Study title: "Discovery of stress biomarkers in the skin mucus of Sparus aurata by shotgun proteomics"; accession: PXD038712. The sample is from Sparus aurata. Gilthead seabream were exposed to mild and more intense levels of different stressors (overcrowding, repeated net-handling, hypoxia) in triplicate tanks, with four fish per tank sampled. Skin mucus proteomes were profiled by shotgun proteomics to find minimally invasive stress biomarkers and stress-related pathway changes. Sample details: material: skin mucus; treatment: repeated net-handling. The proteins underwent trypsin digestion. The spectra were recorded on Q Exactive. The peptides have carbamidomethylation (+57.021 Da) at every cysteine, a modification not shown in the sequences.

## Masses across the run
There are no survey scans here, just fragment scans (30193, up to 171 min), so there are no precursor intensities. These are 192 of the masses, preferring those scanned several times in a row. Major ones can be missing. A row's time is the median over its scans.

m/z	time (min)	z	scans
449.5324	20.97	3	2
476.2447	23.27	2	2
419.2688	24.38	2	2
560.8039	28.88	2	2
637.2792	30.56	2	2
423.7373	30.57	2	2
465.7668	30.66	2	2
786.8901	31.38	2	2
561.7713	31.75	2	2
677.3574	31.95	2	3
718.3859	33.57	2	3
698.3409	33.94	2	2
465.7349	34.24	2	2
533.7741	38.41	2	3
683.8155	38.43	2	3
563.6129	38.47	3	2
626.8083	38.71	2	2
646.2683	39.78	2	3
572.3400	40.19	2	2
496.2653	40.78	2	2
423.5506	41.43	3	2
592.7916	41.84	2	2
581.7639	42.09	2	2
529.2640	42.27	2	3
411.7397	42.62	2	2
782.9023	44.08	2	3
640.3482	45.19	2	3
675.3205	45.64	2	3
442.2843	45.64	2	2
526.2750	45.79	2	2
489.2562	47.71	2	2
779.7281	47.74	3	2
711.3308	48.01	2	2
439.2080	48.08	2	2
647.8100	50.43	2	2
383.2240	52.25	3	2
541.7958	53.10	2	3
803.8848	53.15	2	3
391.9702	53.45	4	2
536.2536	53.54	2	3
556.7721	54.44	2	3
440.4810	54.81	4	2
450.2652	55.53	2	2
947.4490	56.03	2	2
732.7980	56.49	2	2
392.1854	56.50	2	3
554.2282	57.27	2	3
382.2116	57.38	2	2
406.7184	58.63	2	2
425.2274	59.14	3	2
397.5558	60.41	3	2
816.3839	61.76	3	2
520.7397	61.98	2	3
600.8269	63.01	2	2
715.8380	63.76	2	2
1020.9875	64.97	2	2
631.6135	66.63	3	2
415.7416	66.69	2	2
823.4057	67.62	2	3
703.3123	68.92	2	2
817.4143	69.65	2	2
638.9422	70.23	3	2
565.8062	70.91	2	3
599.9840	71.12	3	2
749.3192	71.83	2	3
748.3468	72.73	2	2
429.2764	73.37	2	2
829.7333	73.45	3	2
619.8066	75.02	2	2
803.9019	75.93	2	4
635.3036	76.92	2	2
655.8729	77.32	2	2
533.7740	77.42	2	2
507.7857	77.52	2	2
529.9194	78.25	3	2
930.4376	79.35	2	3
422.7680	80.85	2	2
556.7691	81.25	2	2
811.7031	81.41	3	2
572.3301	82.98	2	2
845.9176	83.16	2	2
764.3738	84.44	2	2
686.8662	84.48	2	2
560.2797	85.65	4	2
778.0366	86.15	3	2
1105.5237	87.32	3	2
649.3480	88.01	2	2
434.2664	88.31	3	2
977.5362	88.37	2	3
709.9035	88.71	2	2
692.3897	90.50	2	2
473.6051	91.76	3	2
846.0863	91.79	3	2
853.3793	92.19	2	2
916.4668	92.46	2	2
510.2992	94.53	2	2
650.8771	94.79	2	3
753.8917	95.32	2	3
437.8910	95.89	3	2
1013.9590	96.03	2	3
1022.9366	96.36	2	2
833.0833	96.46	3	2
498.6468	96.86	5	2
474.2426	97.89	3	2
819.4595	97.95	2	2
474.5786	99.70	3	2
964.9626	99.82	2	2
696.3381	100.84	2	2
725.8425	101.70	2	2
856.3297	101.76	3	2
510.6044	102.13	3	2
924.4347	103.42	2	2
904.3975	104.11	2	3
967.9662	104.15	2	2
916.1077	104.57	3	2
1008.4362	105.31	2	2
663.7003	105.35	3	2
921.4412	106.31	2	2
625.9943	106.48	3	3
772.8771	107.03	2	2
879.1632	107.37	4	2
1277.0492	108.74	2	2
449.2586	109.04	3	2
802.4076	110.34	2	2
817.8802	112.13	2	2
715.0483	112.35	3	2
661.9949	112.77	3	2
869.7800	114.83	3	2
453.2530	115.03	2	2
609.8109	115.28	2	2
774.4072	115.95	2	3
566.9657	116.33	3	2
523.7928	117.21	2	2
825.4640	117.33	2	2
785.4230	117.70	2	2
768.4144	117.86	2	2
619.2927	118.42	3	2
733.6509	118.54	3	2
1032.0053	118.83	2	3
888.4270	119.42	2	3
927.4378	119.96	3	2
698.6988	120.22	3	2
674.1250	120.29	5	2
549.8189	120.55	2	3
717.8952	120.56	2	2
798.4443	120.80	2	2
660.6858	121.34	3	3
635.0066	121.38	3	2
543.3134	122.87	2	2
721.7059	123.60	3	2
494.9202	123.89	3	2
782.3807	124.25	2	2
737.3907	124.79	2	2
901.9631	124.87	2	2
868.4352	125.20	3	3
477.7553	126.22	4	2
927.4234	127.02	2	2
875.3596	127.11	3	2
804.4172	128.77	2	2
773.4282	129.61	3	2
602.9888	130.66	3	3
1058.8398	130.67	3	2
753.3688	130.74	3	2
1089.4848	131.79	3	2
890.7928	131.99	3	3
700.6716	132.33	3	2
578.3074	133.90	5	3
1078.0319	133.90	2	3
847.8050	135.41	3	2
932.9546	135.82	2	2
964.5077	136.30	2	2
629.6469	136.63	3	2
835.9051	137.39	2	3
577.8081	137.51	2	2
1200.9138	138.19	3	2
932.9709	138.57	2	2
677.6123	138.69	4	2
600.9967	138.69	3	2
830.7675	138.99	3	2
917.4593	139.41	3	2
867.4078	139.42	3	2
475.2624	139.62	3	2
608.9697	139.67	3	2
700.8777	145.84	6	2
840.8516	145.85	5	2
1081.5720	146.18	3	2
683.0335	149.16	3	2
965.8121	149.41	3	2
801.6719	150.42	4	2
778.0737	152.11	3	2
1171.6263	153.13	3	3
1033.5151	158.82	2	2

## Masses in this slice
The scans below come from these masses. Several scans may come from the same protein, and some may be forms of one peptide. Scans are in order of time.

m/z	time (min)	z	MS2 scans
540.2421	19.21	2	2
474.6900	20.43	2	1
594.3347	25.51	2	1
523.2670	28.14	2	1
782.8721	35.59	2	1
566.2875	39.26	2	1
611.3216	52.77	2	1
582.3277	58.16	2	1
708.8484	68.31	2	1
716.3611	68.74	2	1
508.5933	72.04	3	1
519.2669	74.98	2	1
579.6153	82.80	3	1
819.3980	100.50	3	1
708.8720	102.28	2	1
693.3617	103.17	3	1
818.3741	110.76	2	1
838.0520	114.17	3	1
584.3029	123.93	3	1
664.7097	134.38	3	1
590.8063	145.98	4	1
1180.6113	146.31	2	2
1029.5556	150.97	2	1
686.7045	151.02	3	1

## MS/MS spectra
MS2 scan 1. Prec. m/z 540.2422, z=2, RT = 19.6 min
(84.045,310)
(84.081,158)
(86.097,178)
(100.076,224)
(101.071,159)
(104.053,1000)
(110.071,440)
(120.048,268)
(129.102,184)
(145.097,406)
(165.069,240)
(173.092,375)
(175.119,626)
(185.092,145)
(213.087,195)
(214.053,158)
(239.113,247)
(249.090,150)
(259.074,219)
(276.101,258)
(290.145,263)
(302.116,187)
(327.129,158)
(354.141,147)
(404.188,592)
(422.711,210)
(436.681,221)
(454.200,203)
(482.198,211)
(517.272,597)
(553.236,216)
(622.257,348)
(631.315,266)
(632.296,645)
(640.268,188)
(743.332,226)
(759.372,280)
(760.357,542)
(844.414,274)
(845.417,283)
Labelled peaks: no assignments
What it could be: unknown
Several fragments fit a peptide of similar m/z: HTDQASMPDNTAAQK (3+), giving b2 239.113, b3 354.141, b4 482.198, b5 553.236, b6 640.268, y8 844.414

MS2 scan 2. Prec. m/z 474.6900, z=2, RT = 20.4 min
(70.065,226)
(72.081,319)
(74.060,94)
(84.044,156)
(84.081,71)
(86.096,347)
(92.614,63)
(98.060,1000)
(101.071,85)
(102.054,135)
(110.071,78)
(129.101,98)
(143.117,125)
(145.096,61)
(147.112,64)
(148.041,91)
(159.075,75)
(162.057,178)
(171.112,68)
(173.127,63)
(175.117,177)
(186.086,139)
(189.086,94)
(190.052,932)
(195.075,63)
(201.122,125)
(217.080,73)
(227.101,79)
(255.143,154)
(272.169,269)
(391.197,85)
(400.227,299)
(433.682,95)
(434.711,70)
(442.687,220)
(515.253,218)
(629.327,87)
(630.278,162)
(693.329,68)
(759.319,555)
Labelled peaks:
175.117	y1
272.169	y2
400.227	y3
515.253	y4
630.278	y5
759.319	y6
190.052	b1
255.143	y2-NH3
162.057	a1
442.687	parent-CH4SO++
70.065	P immonium
84.044	E-H2O immonium
101.071	Q immonium
102.054	E immonium
What it could be:
* [Acetyl]-M[Oxidation]EDDQPR, probability 99%
Source protein: Cytotoxic granule associated RNA binding protein TIA1 (tia1, A0A671XQA6)

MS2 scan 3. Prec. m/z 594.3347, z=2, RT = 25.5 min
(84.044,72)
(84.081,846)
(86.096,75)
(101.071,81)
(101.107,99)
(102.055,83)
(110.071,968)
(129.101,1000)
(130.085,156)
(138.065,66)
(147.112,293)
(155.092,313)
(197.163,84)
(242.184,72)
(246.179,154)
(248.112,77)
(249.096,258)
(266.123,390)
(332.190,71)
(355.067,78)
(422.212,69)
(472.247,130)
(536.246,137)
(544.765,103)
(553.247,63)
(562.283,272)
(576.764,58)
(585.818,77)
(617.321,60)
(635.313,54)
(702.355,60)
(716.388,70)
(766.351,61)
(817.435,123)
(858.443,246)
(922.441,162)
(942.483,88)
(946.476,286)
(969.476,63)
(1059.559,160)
Labelled peaks:
147.112	y1
246.179	y2
617.321	y5
716.388	y6
817.435	y7
946.476	y8
1059.559	y9
242.184	b2
942.483	b8
129.101	y1-H2O
130.085	y1-NH3
101.107	a1
585.818	parent-NH3++
84.044	E-H2O immonium
84.081	K-NH3 immonium
86.096	L/I immonium
101.071	Q immonium
102.055	E immonium
What it could be:
* KLETVQNEVK, probability 99%
Source protein: Si:ch211-243g18.2 (si:ch211-243g18.2, A0A671XZM5)

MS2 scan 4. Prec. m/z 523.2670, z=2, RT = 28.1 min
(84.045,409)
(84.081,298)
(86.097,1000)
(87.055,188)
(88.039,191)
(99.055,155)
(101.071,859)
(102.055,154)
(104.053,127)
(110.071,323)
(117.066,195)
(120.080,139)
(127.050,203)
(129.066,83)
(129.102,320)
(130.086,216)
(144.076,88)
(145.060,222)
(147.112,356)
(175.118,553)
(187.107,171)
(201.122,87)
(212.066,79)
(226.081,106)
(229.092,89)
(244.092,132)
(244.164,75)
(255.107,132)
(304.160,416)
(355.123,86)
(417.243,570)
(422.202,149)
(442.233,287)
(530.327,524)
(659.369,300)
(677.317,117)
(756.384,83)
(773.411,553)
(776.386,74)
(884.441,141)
Labelled peaks:
175.118	y1
304.160	y2
417.243	y3
530.327	y4
659.369	y5
773.411	y6
145.060	b2
756.384	y6-NH3
884.441	y7-NH3
442.233	y7-H2O++
127.050	b2-H2O
255.107	b3-H2O
117.066	a2
226.081	int. NE-H2O
244.092	int. NE
84.045	E-H2O immonium
86.097	L/I immonium
87.055	N immonium
101.071	Q immonium
102.055	E immonium
What it could be:
* GSQNELIER, probability 99%
Source protein: Si:ch211-243g18.2 (si:ch211-243g18.2, A0A671XZM5)

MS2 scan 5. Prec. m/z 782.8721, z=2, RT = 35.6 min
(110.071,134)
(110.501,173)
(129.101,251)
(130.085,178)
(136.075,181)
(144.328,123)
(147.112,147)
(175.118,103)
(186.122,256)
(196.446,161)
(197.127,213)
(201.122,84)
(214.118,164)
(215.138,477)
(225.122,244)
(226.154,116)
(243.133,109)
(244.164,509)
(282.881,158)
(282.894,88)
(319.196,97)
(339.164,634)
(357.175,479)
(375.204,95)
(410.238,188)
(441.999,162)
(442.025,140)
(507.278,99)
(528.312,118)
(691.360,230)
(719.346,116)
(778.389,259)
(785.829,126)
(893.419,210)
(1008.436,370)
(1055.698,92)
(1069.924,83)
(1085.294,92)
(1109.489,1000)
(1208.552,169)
Labelled peaks:
147.112	y1
319.196	y3
507.278	y5
691.360	y7
778.389	y8
893.419	y9
1008.436	y10
1109.489	y11
1208.552	y12
243.133	b2
357.175	b3
129.101	y1-H2O
130.085	y1-NH3
225.122	b2-H2O
339.164	b3-H2O
215.138	a2
186.122	int. NV-CO
201.122	int. VT
214.118	int. NV
What it could be:
* ELNVTDDSPSSTATK, probability 99%
Source protein: Phosphatidylinositol 4,5-bisphosphate 5-phosphatase A (INPP5J, A0A671UWM9)

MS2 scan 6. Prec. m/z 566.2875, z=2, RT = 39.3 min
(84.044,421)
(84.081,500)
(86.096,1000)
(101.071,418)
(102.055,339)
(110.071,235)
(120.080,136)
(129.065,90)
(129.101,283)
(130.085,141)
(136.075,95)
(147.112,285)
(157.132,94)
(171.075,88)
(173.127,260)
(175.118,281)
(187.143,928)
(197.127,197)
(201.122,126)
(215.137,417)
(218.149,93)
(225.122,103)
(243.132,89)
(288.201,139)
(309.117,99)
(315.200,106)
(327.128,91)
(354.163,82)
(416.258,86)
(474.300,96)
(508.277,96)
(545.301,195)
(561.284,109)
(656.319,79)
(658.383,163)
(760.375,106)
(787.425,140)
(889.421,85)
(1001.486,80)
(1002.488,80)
Labelled peaks:
175.118	y1
288.201	y2
416.258	y3
545.301	y4
658.383	y5
787.425	y6
327.128	b3-H2O
102.055	a1
84.044	E-H2O immonium
86.096	L/I immonium
101.071	Q immonium
What it could be:
* ESQELEQLR, probability 99%
Source protein: Non-muscle caldesmon-like (lsp1a, A0A671U8L8)

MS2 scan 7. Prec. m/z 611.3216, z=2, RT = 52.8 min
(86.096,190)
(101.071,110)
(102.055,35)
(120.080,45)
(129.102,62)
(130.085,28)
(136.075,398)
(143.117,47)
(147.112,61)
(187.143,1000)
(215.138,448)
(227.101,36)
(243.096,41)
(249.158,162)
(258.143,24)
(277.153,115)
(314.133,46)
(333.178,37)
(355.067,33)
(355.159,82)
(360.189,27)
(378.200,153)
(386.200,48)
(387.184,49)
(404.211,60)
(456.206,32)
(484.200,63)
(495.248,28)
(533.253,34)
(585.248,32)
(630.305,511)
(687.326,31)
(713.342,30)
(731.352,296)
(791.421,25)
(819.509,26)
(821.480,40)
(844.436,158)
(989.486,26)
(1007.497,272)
Labelled peaks:
147.112	y1
404.211	y3
533.253	y4
630.305	y5
731.352	y6
844.436	y7
1007.497	y8
215.138	b2
378.200	b3
129.102	y1-H2O
130.085	y1-NH3
258.143	y2-H2O
386.200	y3-H2O
387.184	y3-NH3
713.342	y6-H2O
989.486	y8-H2O
495.248	y8-H2O++
360.189	b3-H2O
187.143	a2
227.101	int. PE
249.158	int. LY-CO
277.153	int. LY
355.159	int. PEQ
456.206	int. TPEQ
484.200	int. PEQE
86.096	L/I immonium
101.071	Q immonium
102.055	E immonium
136.075	Y immonium
What it could be:
* TLYLTPEQEK, probability 99%
Source protein: Eukaryotic peptide chain release factor subunit 1 (ETF1, A0A671U9C0)

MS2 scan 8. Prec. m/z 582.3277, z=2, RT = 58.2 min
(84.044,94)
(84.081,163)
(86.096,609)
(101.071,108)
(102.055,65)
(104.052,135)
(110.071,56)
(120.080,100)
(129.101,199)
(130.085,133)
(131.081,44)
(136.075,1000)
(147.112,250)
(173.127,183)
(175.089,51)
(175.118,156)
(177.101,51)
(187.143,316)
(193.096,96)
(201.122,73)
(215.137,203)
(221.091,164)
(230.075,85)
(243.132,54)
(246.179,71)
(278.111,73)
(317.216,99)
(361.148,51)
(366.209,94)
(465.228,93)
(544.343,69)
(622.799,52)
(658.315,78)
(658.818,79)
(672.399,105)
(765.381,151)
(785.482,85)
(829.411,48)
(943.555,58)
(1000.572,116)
Labelled peaks:
147.112	y1
246.179	y2
317.216	y3
544.343	y5
672.399	y6
785.482	y7
943.555	y9
1000.572	y10
221.091	b2
278.111	b3
129.101	y1-H2O
130.085	y1-NH3
361.148	b4-H2O
829.411	b8-H2O
193.096	a2
187.143	int. TL-CO
215.137	int. TL
84.044	Q-NH3 immonium
84.081	K-NH3 immonium
86.096	L/I immonium
101.071	Q immonium
136.075	Y immonium
What it could be:
* YGGTLQNIAVK, probability 90%
Source protein: AP-2 complex subunit alpha (AP2A2, A0A671U2W7)

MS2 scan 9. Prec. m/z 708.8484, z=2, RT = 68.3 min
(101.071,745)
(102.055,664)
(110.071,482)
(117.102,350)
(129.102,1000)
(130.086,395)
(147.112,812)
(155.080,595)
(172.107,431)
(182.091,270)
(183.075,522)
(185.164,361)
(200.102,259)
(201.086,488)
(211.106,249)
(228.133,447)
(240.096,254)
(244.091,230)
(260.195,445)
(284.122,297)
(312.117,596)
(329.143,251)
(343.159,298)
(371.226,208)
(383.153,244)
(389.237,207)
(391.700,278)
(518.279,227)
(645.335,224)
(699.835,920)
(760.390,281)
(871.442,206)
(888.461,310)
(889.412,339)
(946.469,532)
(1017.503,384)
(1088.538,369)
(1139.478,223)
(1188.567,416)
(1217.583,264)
Labelled peaks:
147.112	y1
260.195	y2
389.237	y3
518.279	y4
888.461	y7
1017.503	y8
1088.538	y9
1217.583	y10
200.102	b2
329.143	b3
129.102	y1-H2O
130.086	y1-NH3
371.226	y3-H2O
871.442	y7-NH3
182.091	b2-H2O
183.075	b2-NH3
312.117	b3-NH3
383.153	b4-NH3
1139.478	b10-H2O
101.071	a1
172.107	a2
699.835	parent-H2O++
201.086	int. AE
102.055	E immonium
What it could be:
* QAEAEQELEELK, probability 99%
Source protein: Non-muscle caldesmon-like (lsp1a, A0A671U8L8)

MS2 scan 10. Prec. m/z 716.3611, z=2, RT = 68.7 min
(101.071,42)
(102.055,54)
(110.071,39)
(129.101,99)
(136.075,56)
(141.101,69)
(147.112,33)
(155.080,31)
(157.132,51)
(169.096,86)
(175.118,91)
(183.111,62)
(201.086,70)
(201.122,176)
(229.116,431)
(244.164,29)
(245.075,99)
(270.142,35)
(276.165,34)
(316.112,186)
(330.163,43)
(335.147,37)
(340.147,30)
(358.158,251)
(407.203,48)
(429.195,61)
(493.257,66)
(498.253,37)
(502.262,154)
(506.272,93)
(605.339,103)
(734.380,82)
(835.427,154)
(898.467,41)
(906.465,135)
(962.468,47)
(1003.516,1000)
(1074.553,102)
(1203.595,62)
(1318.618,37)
Labelled peaks:
175.118	y1
276.165	y2
407.203	y3
506.272	y4
605.339	y5
734.380	y6
835.427	y7
906.465	y8
1003.516	y9
502.262	y9++
1074.553	y10
1203.595	y11
1318.618	y12
229.116	b2
358.158	b3
429.195	b4
493.257	y9-H2O++
340.147	b3-H2O
201.122	a2
330.163	a3
141.101	int. AP-CO
169.096	int. AP
201.086	int. EA
245.075	int. DE
270.142	int. PAT
316.112	int. DEA
498.253	int. PATEV
102.055	E immonium
What it could be:
* LDEAPATEVVMTR, probability 99%
Source protein: Pyruvate dehydrogenase E1 component subunit alpha (pdha1a, A0A671TQF2)

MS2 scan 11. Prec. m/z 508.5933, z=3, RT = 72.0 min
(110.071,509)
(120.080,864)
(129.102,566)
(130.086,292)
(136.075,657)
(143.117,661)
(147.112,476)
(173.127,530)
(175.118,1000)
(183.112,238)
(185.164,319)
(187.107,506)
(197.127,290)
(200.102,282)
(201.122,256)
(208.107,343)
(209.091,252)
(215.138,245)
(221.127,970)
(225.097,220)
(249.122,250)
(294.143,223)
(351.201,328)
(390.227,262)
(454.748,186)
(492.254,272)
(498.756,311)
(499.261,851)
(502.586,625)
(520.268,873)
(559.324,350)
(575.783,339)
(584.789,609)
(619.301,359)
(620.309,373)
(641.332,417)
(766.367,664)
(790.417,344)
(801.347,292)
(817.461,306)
Labelled peaks:
175.118	y1
390.227	y6++
454.748	y7++
520.268	y8++
584.789	y9++
641.332	y10++
575.783	y9-H2O++
225.097	b2-H2O
502.586	parent-H2O+++
492.254	int. ATYR
136.075	Y immonium
What it could be:
* QNLEMEIATYRR, probability 99%
Source protein: Si:ch211-243g18.2 (si:ch211-243g18.2, A0A671XZM5)

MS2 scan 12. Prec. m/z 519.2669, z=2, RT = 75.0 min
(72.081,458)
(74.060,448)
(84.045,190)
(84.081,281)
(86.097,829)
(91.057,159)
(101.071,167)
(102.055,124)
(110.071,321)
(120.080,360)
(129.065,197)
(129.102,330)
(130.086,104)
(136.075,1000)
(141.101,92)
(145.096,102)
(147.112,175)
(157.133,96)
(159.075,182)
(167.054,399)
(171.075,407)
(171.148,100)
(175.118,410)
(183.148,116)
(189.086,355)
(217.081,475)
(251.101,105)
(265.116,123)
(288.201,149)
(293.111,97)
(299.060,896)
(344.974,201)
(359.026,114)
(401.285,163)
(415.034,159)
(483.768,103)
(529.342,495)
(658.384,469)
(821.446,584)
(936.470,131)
Labelled peaks:
175.118	y1
288.201	y2
401.285	y3
529.342	y4
658.384	y5
821.446	y6
936.470	y7
217.081	b2
74.060	a1
189.086	a2
265.116	int. YE-CO
293.111	int. YE
84.045	E-H2O immonium
86.097	L/I immonium
101.071	Q immonium
102.055	E immonium
136.075	Y immonium
What it could be:
* TDYEQLLR, probability 99%
Source protein: Si:ch211-243g18.2 (si:ch211-243g18.2, A0A671XZM5)

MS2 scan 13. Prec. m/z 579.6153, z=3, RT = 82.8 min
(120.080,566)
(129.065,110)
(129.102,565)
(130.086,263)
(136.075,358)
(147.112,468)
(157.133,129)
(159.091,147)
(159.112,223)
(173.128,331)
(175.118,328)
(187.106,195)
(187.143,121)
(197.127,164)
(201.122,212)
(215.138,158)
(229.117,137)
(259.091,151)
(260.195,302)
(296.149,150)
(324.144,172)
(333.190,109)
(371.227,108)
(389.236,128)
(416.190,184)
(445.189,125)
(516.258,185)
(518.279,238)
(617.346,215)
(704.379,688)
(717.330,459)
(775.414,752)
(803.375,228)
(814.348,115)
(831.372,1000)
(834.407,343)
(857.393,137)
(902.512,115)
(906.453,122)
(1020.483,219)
Labelled peaks:
147.112	y1
260.195	y2
389.236	y3
518.279	y4
617.346	y5
704.379	y6
775.414	y7
906.453	y8
516.258	b4
717.330	b6
831.372	b7
416.190	b7++
129.102	y1-H2O
130.086	y1-NH3
371.227	y3-H2O
814.348	b7-NH3
803.375	a7
159.112	int. SV-CO
173.128	int. LS-CO
187.106	int. SV
201.122	int. LS
229.117	int. VE
259.091	int. EE
445.189	int. SVEE
What it could be:
* DRMLSNNMASVEELK, probability 99%
Source protein: Pyruvate dehydrogenase E1 component subunit alpha (pdha1a, A0A671TQF2)

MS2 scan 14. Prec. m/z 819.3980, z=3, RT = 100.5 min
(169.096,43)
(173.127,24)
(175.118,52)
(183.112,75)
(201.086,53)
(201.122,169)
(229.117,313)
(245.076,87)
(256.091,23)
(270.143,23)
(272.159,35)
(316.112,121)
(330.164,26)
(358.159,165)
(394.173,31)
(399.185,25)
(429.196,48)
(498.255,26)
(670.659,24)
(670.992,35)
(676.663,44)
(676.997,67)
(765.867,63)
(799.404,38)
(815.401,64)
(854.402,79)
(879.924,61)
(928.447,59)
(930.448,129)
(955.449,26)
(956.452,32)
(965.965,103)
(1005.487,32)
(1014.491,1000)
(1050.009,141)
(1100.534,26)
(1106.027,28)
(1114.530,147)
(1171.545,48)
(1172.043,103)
Against scan 10, the neutral mass is about 1024.46 Da heavier. Shared peaks include that scan's b2, b3, b4 and y1. Shifted by that mass, divided by the ion's charge: that scan's y9++ to 1014.491 (y17++ here).
Labelled peaks:
175.118	y1
799.404	y6
928.447	y7
765.867	y12++
815.401	y13++
879.924	y14++
930.448	y15++
965.965	y16++
1014.491	y17++
1050.009	y18++
1114.530	y19++
1172.043	y20++
229.117	b2
358.159	b3
429.196	b4
1005.487	y17-H2O++
1106.027	y19-NH3++
201.122	a2
330.164	a3
169.096	int. AP
201.086	int. EA
245.076	int. DE
270.143	int. PAT
316.112	int. DEA
399.185	int. PATE
498.255	int. PATEV
What it could be:
* LDEAPATEVVMTRDEGLQYYR, probability 99%
Source protein: Pyruvate dehydrogenase E1 component subunit alpha (pdha1a, A0A671TQF2)

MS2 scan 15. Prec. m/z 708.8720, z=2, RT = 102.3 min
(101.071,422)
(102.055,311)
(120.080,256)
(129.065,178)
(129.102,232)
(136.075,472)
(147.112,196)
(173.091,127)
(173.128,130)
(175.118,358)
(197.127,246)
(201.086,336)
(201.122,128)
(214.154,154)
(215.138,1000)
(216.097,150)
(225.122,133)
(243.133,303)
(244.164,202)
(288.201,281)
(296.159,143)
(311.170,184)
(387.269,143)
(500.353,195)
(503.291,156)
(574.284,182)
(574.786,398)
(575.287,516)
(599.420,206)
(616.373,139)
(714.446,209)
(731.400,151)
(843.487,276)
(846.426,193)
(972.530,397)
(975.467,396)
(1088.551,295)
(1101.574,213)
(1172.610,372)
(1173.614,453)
Labelled peaks:
175.118	y1
288.201	y2
503.291	y4
616.373	y5
731.400	y6
846.426	y7
975.467	y8
1088.551	y9
201.122	b2
311.170	b3-H2O
173.128	a2
101.071	Q immonium
102.055	E immonium
What it could be:
* LSQLEDDLSQLR, probability 99%
Source protein: Si:ch211-243g18.2 (si:ch211-243g18.2, A0A671XZM5)

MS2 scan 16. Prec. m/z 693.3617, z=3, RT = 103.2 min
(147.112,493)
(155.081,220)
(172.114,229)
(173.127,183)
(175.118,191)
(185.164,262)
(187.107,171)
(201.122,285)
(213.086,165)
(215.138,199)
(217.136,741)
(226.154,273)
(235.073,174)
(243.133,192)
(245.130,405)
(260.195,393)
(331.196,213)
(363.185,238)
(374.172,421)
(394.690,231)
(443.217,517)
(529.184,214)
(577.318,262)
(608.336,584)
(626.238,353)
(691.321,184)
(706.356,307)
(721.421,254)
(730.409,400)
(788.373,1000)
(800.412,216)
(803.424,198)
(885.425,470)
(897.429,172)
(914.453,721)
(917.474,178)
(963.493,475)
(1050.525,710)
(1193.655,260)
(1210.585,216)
Labelled peaks: no assignments
What it could be: none found

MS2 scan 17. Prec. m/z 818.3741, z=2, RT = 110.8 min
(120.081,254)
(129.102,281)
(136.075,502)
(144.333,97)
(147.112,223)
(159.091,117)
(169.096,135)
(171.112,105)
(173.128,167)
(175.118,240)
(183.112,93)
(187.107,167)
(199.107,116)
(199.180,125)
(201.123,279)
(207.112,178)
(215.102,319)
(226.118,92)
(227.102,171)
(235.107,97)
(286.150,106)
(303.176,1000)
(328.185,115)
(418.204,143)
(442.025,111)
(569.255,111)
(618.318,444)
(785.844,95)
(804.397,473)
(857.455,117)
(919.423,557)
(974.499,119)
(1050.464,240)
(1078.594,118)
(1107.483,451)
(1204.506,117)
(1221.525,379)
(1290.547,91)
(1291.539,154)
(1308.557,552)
Labelled peaks:
175.118	y1
303.176	y2
418.204	y3
618.318	y5
804.397	y6
919.423	y7
1050.464	y8
1107.483	y9
1221.525	y10
1308.557	y11
215.102	b2
328.185	b3
286.150	y2-NH3
1204.506	y10-NH3
1290.547	y11-H2O
1291.539	y11-NH3
569.255	b6-NH3
187.107	a2
173.128	int. IS-CO
183.112	int. IS-H2O
201.123	int. IS
159.091	W immonium
What it could be:
* VDISNGMDWSLDQR, probability 99%
Source protein: Regucalcin (RGN, A0A671YSJ5)

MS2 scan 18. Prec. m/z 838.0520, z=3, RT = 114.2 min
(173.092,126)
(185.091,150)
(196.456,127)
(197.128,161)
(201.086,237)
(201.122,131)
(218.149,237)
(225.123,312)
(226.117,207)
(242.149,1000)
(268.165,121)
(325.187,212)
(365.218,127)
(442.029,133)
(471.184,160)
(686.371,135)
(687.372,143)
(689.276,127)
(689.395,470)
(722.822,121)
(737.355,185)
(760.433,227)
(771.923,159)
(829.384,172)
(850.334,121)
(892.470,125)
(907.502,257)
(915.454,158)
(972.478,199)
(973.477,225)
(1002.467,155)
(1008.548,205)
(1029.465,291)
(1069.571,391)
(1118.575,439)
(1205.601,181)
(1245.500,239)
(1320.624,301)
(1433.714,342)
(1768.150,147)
Labelled peaks:
218.149	y2
365.218	y3
689.395	y6
760.433	y7
907.502	y8
1008.548	y9
201.086	b2
1245.500	b11
201.122	y2-NH3
173.092	a2
325.187	int. PQV
What it could be:
* AEETQSHEGFEMQTFAPQVFAK, probability 90%
Source protein: Phosphatidylinositol-4-phosphate 5-kinase like 1 (PIP5KL1, A0A671TIW0)

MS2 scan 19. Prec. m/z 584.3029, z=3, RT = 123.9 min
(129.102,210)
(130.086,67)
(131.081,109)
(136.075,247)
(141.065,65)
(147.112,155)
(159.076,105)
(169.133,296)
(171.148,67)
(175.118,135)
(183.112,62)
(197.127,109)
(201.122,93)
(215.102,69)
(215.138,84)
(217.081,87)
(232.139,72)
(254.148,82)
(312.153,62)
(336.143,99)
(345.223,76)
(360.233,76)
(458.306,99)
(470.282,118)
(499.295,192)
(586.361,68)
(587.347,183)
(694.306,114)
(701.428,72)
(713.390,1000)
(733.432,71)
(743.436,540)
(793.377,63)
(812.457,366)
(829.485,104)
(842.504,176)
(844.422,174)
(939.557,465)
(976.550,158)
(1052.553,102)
Labelled peaks:
147.112	y1
360.233	y3
701.428	y6
829.485	y7
976.550	y8
159.076	b2
129.102	y1-H2O
130.086	y1-NH3
812.457	y7-NH3
141.065	b2-H2O
131.081	a2
What it could be:
* ASDTADTLFQEVLGRK, probability 90%
Source protein: Exocyst complex component 2 (EXOC2, A0A671VY31)
Likely co-fragmented peptide: RTGAIVDVPVGVELLGR (3+), giving y1 175.118, y2 232.139, y3 345.223, y4 458.306, b5 499.295, y5 587.347, b7 713.390, y7 743.436, y8 842.504, y9 939.557

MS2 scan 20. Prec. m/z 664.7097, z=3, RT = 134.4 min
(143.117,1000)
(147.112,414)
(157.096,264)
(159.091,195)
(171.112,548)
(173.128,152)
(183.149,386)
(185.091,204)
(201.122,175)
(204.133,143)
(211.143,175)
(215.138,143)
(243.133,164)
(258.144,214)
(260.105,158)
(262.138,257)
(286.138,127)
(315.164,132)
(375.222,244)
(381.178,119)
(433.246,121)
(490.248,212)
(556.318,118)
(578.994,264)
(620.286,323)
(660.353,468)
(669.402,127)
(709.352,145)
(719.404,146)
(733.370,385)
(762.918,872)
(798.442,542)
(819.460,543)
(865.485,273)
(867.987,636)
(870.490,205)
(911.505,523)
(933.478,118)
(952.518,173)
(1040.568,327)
Labelled peaks:
147.112	y1
262.138	y2
375.222	y3
490.248	y4
660.353	y6
870.490	y8
719.404	y13++
762.918	y14++
819.460	y15++
867.987	y16++
578.994	y16+++
911.505	y17++
171.112	b2
258.144	b3
143.117	a2
157.096	int. SP-CO
173.128	int. IS-CO
183.149	int. PL-CO
185.091	int. SP
201.122	int. IS
211.143	int. PL
286.138	int. GID
What it could be:
* GISPLSLRPSNPLGIDLDK, probability 99%
Source protein: Exocyst complex component 2 (EXOC2, A0A671VY31)

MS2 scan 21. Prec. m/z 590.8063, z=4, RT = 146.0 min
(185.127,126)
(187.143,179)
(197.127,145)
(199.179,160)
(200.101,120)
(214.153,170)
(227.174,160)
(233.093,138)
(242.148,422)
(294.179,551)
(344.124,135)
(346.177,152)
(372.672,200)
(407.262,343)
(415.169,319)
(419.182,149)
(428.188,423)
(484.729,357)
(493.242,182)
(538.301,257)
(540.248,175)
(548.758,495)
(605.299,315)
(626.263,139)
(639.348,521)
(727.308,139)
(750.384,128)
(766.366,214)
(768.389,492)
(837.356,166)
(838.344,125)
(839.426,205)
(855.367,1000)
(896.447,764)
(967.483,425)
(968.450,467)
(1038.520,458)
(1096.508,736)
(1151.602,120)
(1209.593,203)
Labelled peaks:
294.179	y2
407.262	y3
538.301	y4
639.348	y5
768.389	y6
839.426	y7
896.447	y8
967.483	y9
1038.520	y10
1151.602	y11
415.169	b3
626.263	b5
727.308	b6
855.367	b7
428.188	b7++
968.450	b8
484.729	b8++
1096.508	b9
548.758	b9++
1209.593	b10
605.299	b10++
750.384	y6-H2O
837.356	b7-H2O
838.344	b7-NH3
419.182	b7-H2O++
540.248	b9-NH3++
185.127	int. LA
199.179	int. IL-CO
200.101	int. AAG
214.153	int. QI-CO
227.174	int. IL
233.093	int. TM
242.148	int. QI
346.177	int. TML
493.242	int. TMLF
What it could be:
* NYHPNTQIQILAAGAETMLFK, probability 99%
Source protein: Scinderin like a (scinla, A0A671V110)

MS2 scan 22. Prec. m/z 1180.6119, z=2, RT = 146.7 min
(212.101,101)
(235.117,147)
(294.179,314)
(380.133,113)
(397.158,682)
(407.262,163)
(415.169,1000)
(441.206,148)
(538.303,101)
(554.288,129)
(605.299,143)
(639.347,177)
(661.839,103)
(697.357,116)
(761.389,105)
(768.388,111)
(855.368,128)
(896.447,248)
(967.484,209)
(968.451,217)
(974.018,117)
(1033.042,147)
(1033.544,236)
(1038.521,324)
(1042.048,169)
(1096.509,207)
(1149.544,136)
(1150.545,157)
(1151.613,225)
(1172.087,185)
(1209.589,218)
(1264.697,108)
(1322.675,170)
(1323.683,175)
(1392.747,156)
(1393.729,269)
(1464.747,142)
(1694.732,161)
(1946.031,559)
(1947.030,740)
Same neutral mass as scan 21, at another charge. Shared peaks include that scan's y3, y4, y5, y6, y8, y9, y10 and y11.
Labelled peaks:
294.179	y2
407.262	y3
538.303	y4
639.347	y5
768.388	y6
896.447	y8
967.484	y9
1038.521	y10
1151.613	y11
1264.697	y12
1392.747	y13
1946.031	y18
1042.048	y19++
415.169	b3
855.368	b7
968.451	b8
1096.509	b9
1209.589	b10
605.299	b10++
1322.675	b11
661.839	b11++
697.357	b12++
1464.747	b13
761.389	b14++
1033.042	y19-H2O++
397.158	b3-H2O
1172.087	parent-NH3++
212.101	int. PN
235.117	int. HP
441.206	int. PNTQ
554.288	int. PNTQI
1033.544	y19-H2O++ isotope
1323.683	b11 isotope
1947.030	y18 isotope
What it could be:
* NYHPNTQIQILAAGAETMLFK, probability 99%
Source protein: Scinderin like a (scinla, A0A671V110)

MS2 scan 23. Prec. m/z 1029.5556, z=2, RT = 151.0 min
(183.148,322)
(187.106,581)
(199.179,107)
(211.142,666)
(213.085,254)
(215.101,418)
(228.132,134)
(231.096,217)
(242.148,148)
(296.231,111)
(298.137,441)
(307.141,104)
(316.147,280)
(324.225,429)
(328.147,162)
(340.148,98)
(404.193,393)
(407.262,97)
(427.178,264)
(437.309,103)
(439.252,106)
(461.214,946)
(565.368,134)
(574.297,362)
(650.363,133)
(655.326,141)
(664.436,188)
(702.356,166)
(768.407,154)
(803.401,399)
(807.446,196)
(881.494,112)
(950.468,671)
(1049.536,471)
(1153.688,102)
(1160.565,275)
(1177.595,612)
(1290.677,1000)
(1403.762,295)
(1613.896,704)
Labelled peaks:
307.141	y2
404.193	y3
461.214	y4
574.297	y5
702.356	y6
803.401	y7
950.468	y8
1049.536	y9
1177.595	y10
1290.677	y11
1403.762	y12
1613.896	y14
807.446	y14++
215.101	b2
316.147	b3
655.326	b6
768.407	b7
881.494	b8
1160.565	y10-NH3
298.137	b3-H2O
427.178	b4-H2O
187.106	a2
183.148	int. PL-CO
211.142	int. PL
213.085	int. TE-H2O
228.132	int. QV
231.096	int. TE
242.148	int. LQ
324.225	int. PLI
328.147	int. TEP
437.309	int. PLIL
565.368	int. PLILQ
664.436	int. PLILQV
What it could be:
* DVTEPLILQVFTQIGPCK, probability 99%
Source protein: Cytotoxic granule associated RNA binding protein TIA1 (tia1, A0A671XQA6)

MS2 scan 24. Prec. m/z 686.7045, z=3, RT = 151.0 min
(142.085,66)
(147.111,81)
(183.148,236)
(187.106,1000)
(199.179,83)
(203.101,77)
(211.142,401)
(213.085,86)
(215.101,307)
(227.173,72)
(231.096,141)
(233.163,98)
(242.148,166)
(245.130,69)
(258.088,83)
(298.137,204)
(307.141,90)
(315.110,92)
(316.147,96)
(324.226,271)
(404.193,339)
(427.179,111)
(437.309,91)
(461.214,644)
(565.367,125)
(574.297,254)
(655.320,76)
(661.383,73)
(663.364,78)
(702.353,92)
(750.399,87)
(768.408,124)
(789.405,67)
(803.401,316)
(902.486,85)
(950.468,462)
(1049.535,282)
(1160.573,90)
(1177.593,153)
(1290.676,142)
Same neutral mass as scan 23, at another charge and at about the same time. The peaks in common include scan 23's y4, y5, y6, y7, y8, y9, y10 and y11.
Labelled peaks:
147.111	y1
307.141	y2
404.193	y3
461.214	y4
574.297	y5
702.353	y6
803.401	y7
950.468	y8
1049.535	y9
1177.593	y10
1290.676	y11
215.101	b2
316.147	b3
655.320	b6
768.408	b7
1160.573	y10-NH3
298.137	b3-H2O
427.179	b4-H2O
750.399	b7-H2O
187.106	a2
183.148	int. PL-CO
199.179	int. LI-CO
203.101	int. TE-CO
211.142	int. PL
213.085	int. TE-H2O
227.173	int. LI
231.096	int. TE
242.148	int. LQ
258.088	int. PC
315.110	int. GPC
324.226	int. PLI
437.309	int. PLIL
565.367	int. PLILQ
What it could be:
* DVTEPLILQVFTQIGPCK, probability 99%
Source protein: Cytotoxic granule associated RNA binding protein TIA1 (tia1, A0A671XQA6)

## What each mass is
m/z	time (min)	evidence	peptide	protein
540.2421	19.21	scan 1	unknown	-
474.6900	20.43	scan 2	[Acetyl]-M[Oxidation]EDDQPR	tia1
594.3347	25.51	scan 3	KLETVQNEVK	si:ch211-243g18.2
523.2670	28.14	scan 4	GSQNELIER	si:ch211-243g18.2
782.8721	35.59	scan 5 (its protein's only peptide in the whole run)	ELNVTDDSPSSTATK	INPP5J (rests on one peptide)
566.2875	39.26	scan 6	ESQELEQLR	lsp1a
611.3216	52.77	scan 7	TLYLTPEQEK	ETF1
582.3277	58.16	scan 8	YGGTLQNIAVK	AP2A2
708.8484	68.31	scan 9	QAEAEQELEELK	lsp1a
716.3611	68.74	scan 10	LDEAPATEVVMTR	pdha1a
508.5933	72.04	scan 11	QNLEMEIATYRR	si:ch211-243g18.2
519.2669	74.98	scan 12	TDYEQLLR	si:ch211-243g18.2
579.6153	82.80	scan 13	DRMLSNNMASVEELK	pdha1a
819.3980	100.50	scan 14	LDEAPATEVVMTRDEGLQYYR	pdha1a
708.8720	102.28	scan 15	LSQLEDDLSQLR	si:ch211-243g18.2
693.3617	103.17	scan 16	unknown	-
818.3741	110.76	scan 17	VDISNGMDWSLDQR	RGN
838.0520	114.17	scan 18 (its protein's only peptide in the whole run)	AEETQSHEGFEMQTFAPQVFAK	PIP5KL1 (rests on one peptide)
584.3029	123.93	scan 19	ASDTADTLFQEVLGRK	EXOC2
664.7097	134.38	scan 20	GISPLSLRPSNPLGIDLDK	EXOC2
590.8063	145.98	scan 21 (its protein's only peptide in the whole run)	NYHPNTQIQILAAGAETMLFK	scinla (rests on one peptide)
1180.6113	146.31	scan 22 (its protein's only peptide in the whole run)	NYHPNTQIQILAAGAETMLFK	scinla (rests on one peptide)
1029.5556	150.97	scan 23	DVTEPLILQVFTQIGPCK	tia1
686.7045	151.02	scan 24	DVTEPLILQVFTQIGPCK	tia1

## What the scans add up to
- Scans 2, 23 and 24: 2 peptides of Cytotoxic granule associated RNA binding protein TIA1 (tia1, A0A671XQA6). These scans cover residues 1-7 and 17-34 of its 386 residues.
- Scans 3, 4, 11, 12 and 15: 5 peptides of Si:ch211-243g18.2 (si:ch211-243g18.2, A0A671XZM5). These scans cover residues 266-275, 283-291, 335-346, 354-361 and 364-375 of its 429 residues.
- Scans 6 and 9: 2 peptides of Non-muscle caldesmon-like (lsp1a, A0A671U8L8). These scans cover residues 279-287 and 290-301 of its 567 residues.
- Scans 10, 13 and 14: 3 peptides of Pyruvate dehydrogenase E1 component subunit alpha (pdha1a, A0A671TQF2). These scans cover residues 59-79 and 335-349 of its 403 residues.
- Scans 19 and 20: 2 peptides of Exocyst complex component 2 (EXOC2, A0A671VY31). These scans cover residues 123-141 and 249-264 of its 936 residues.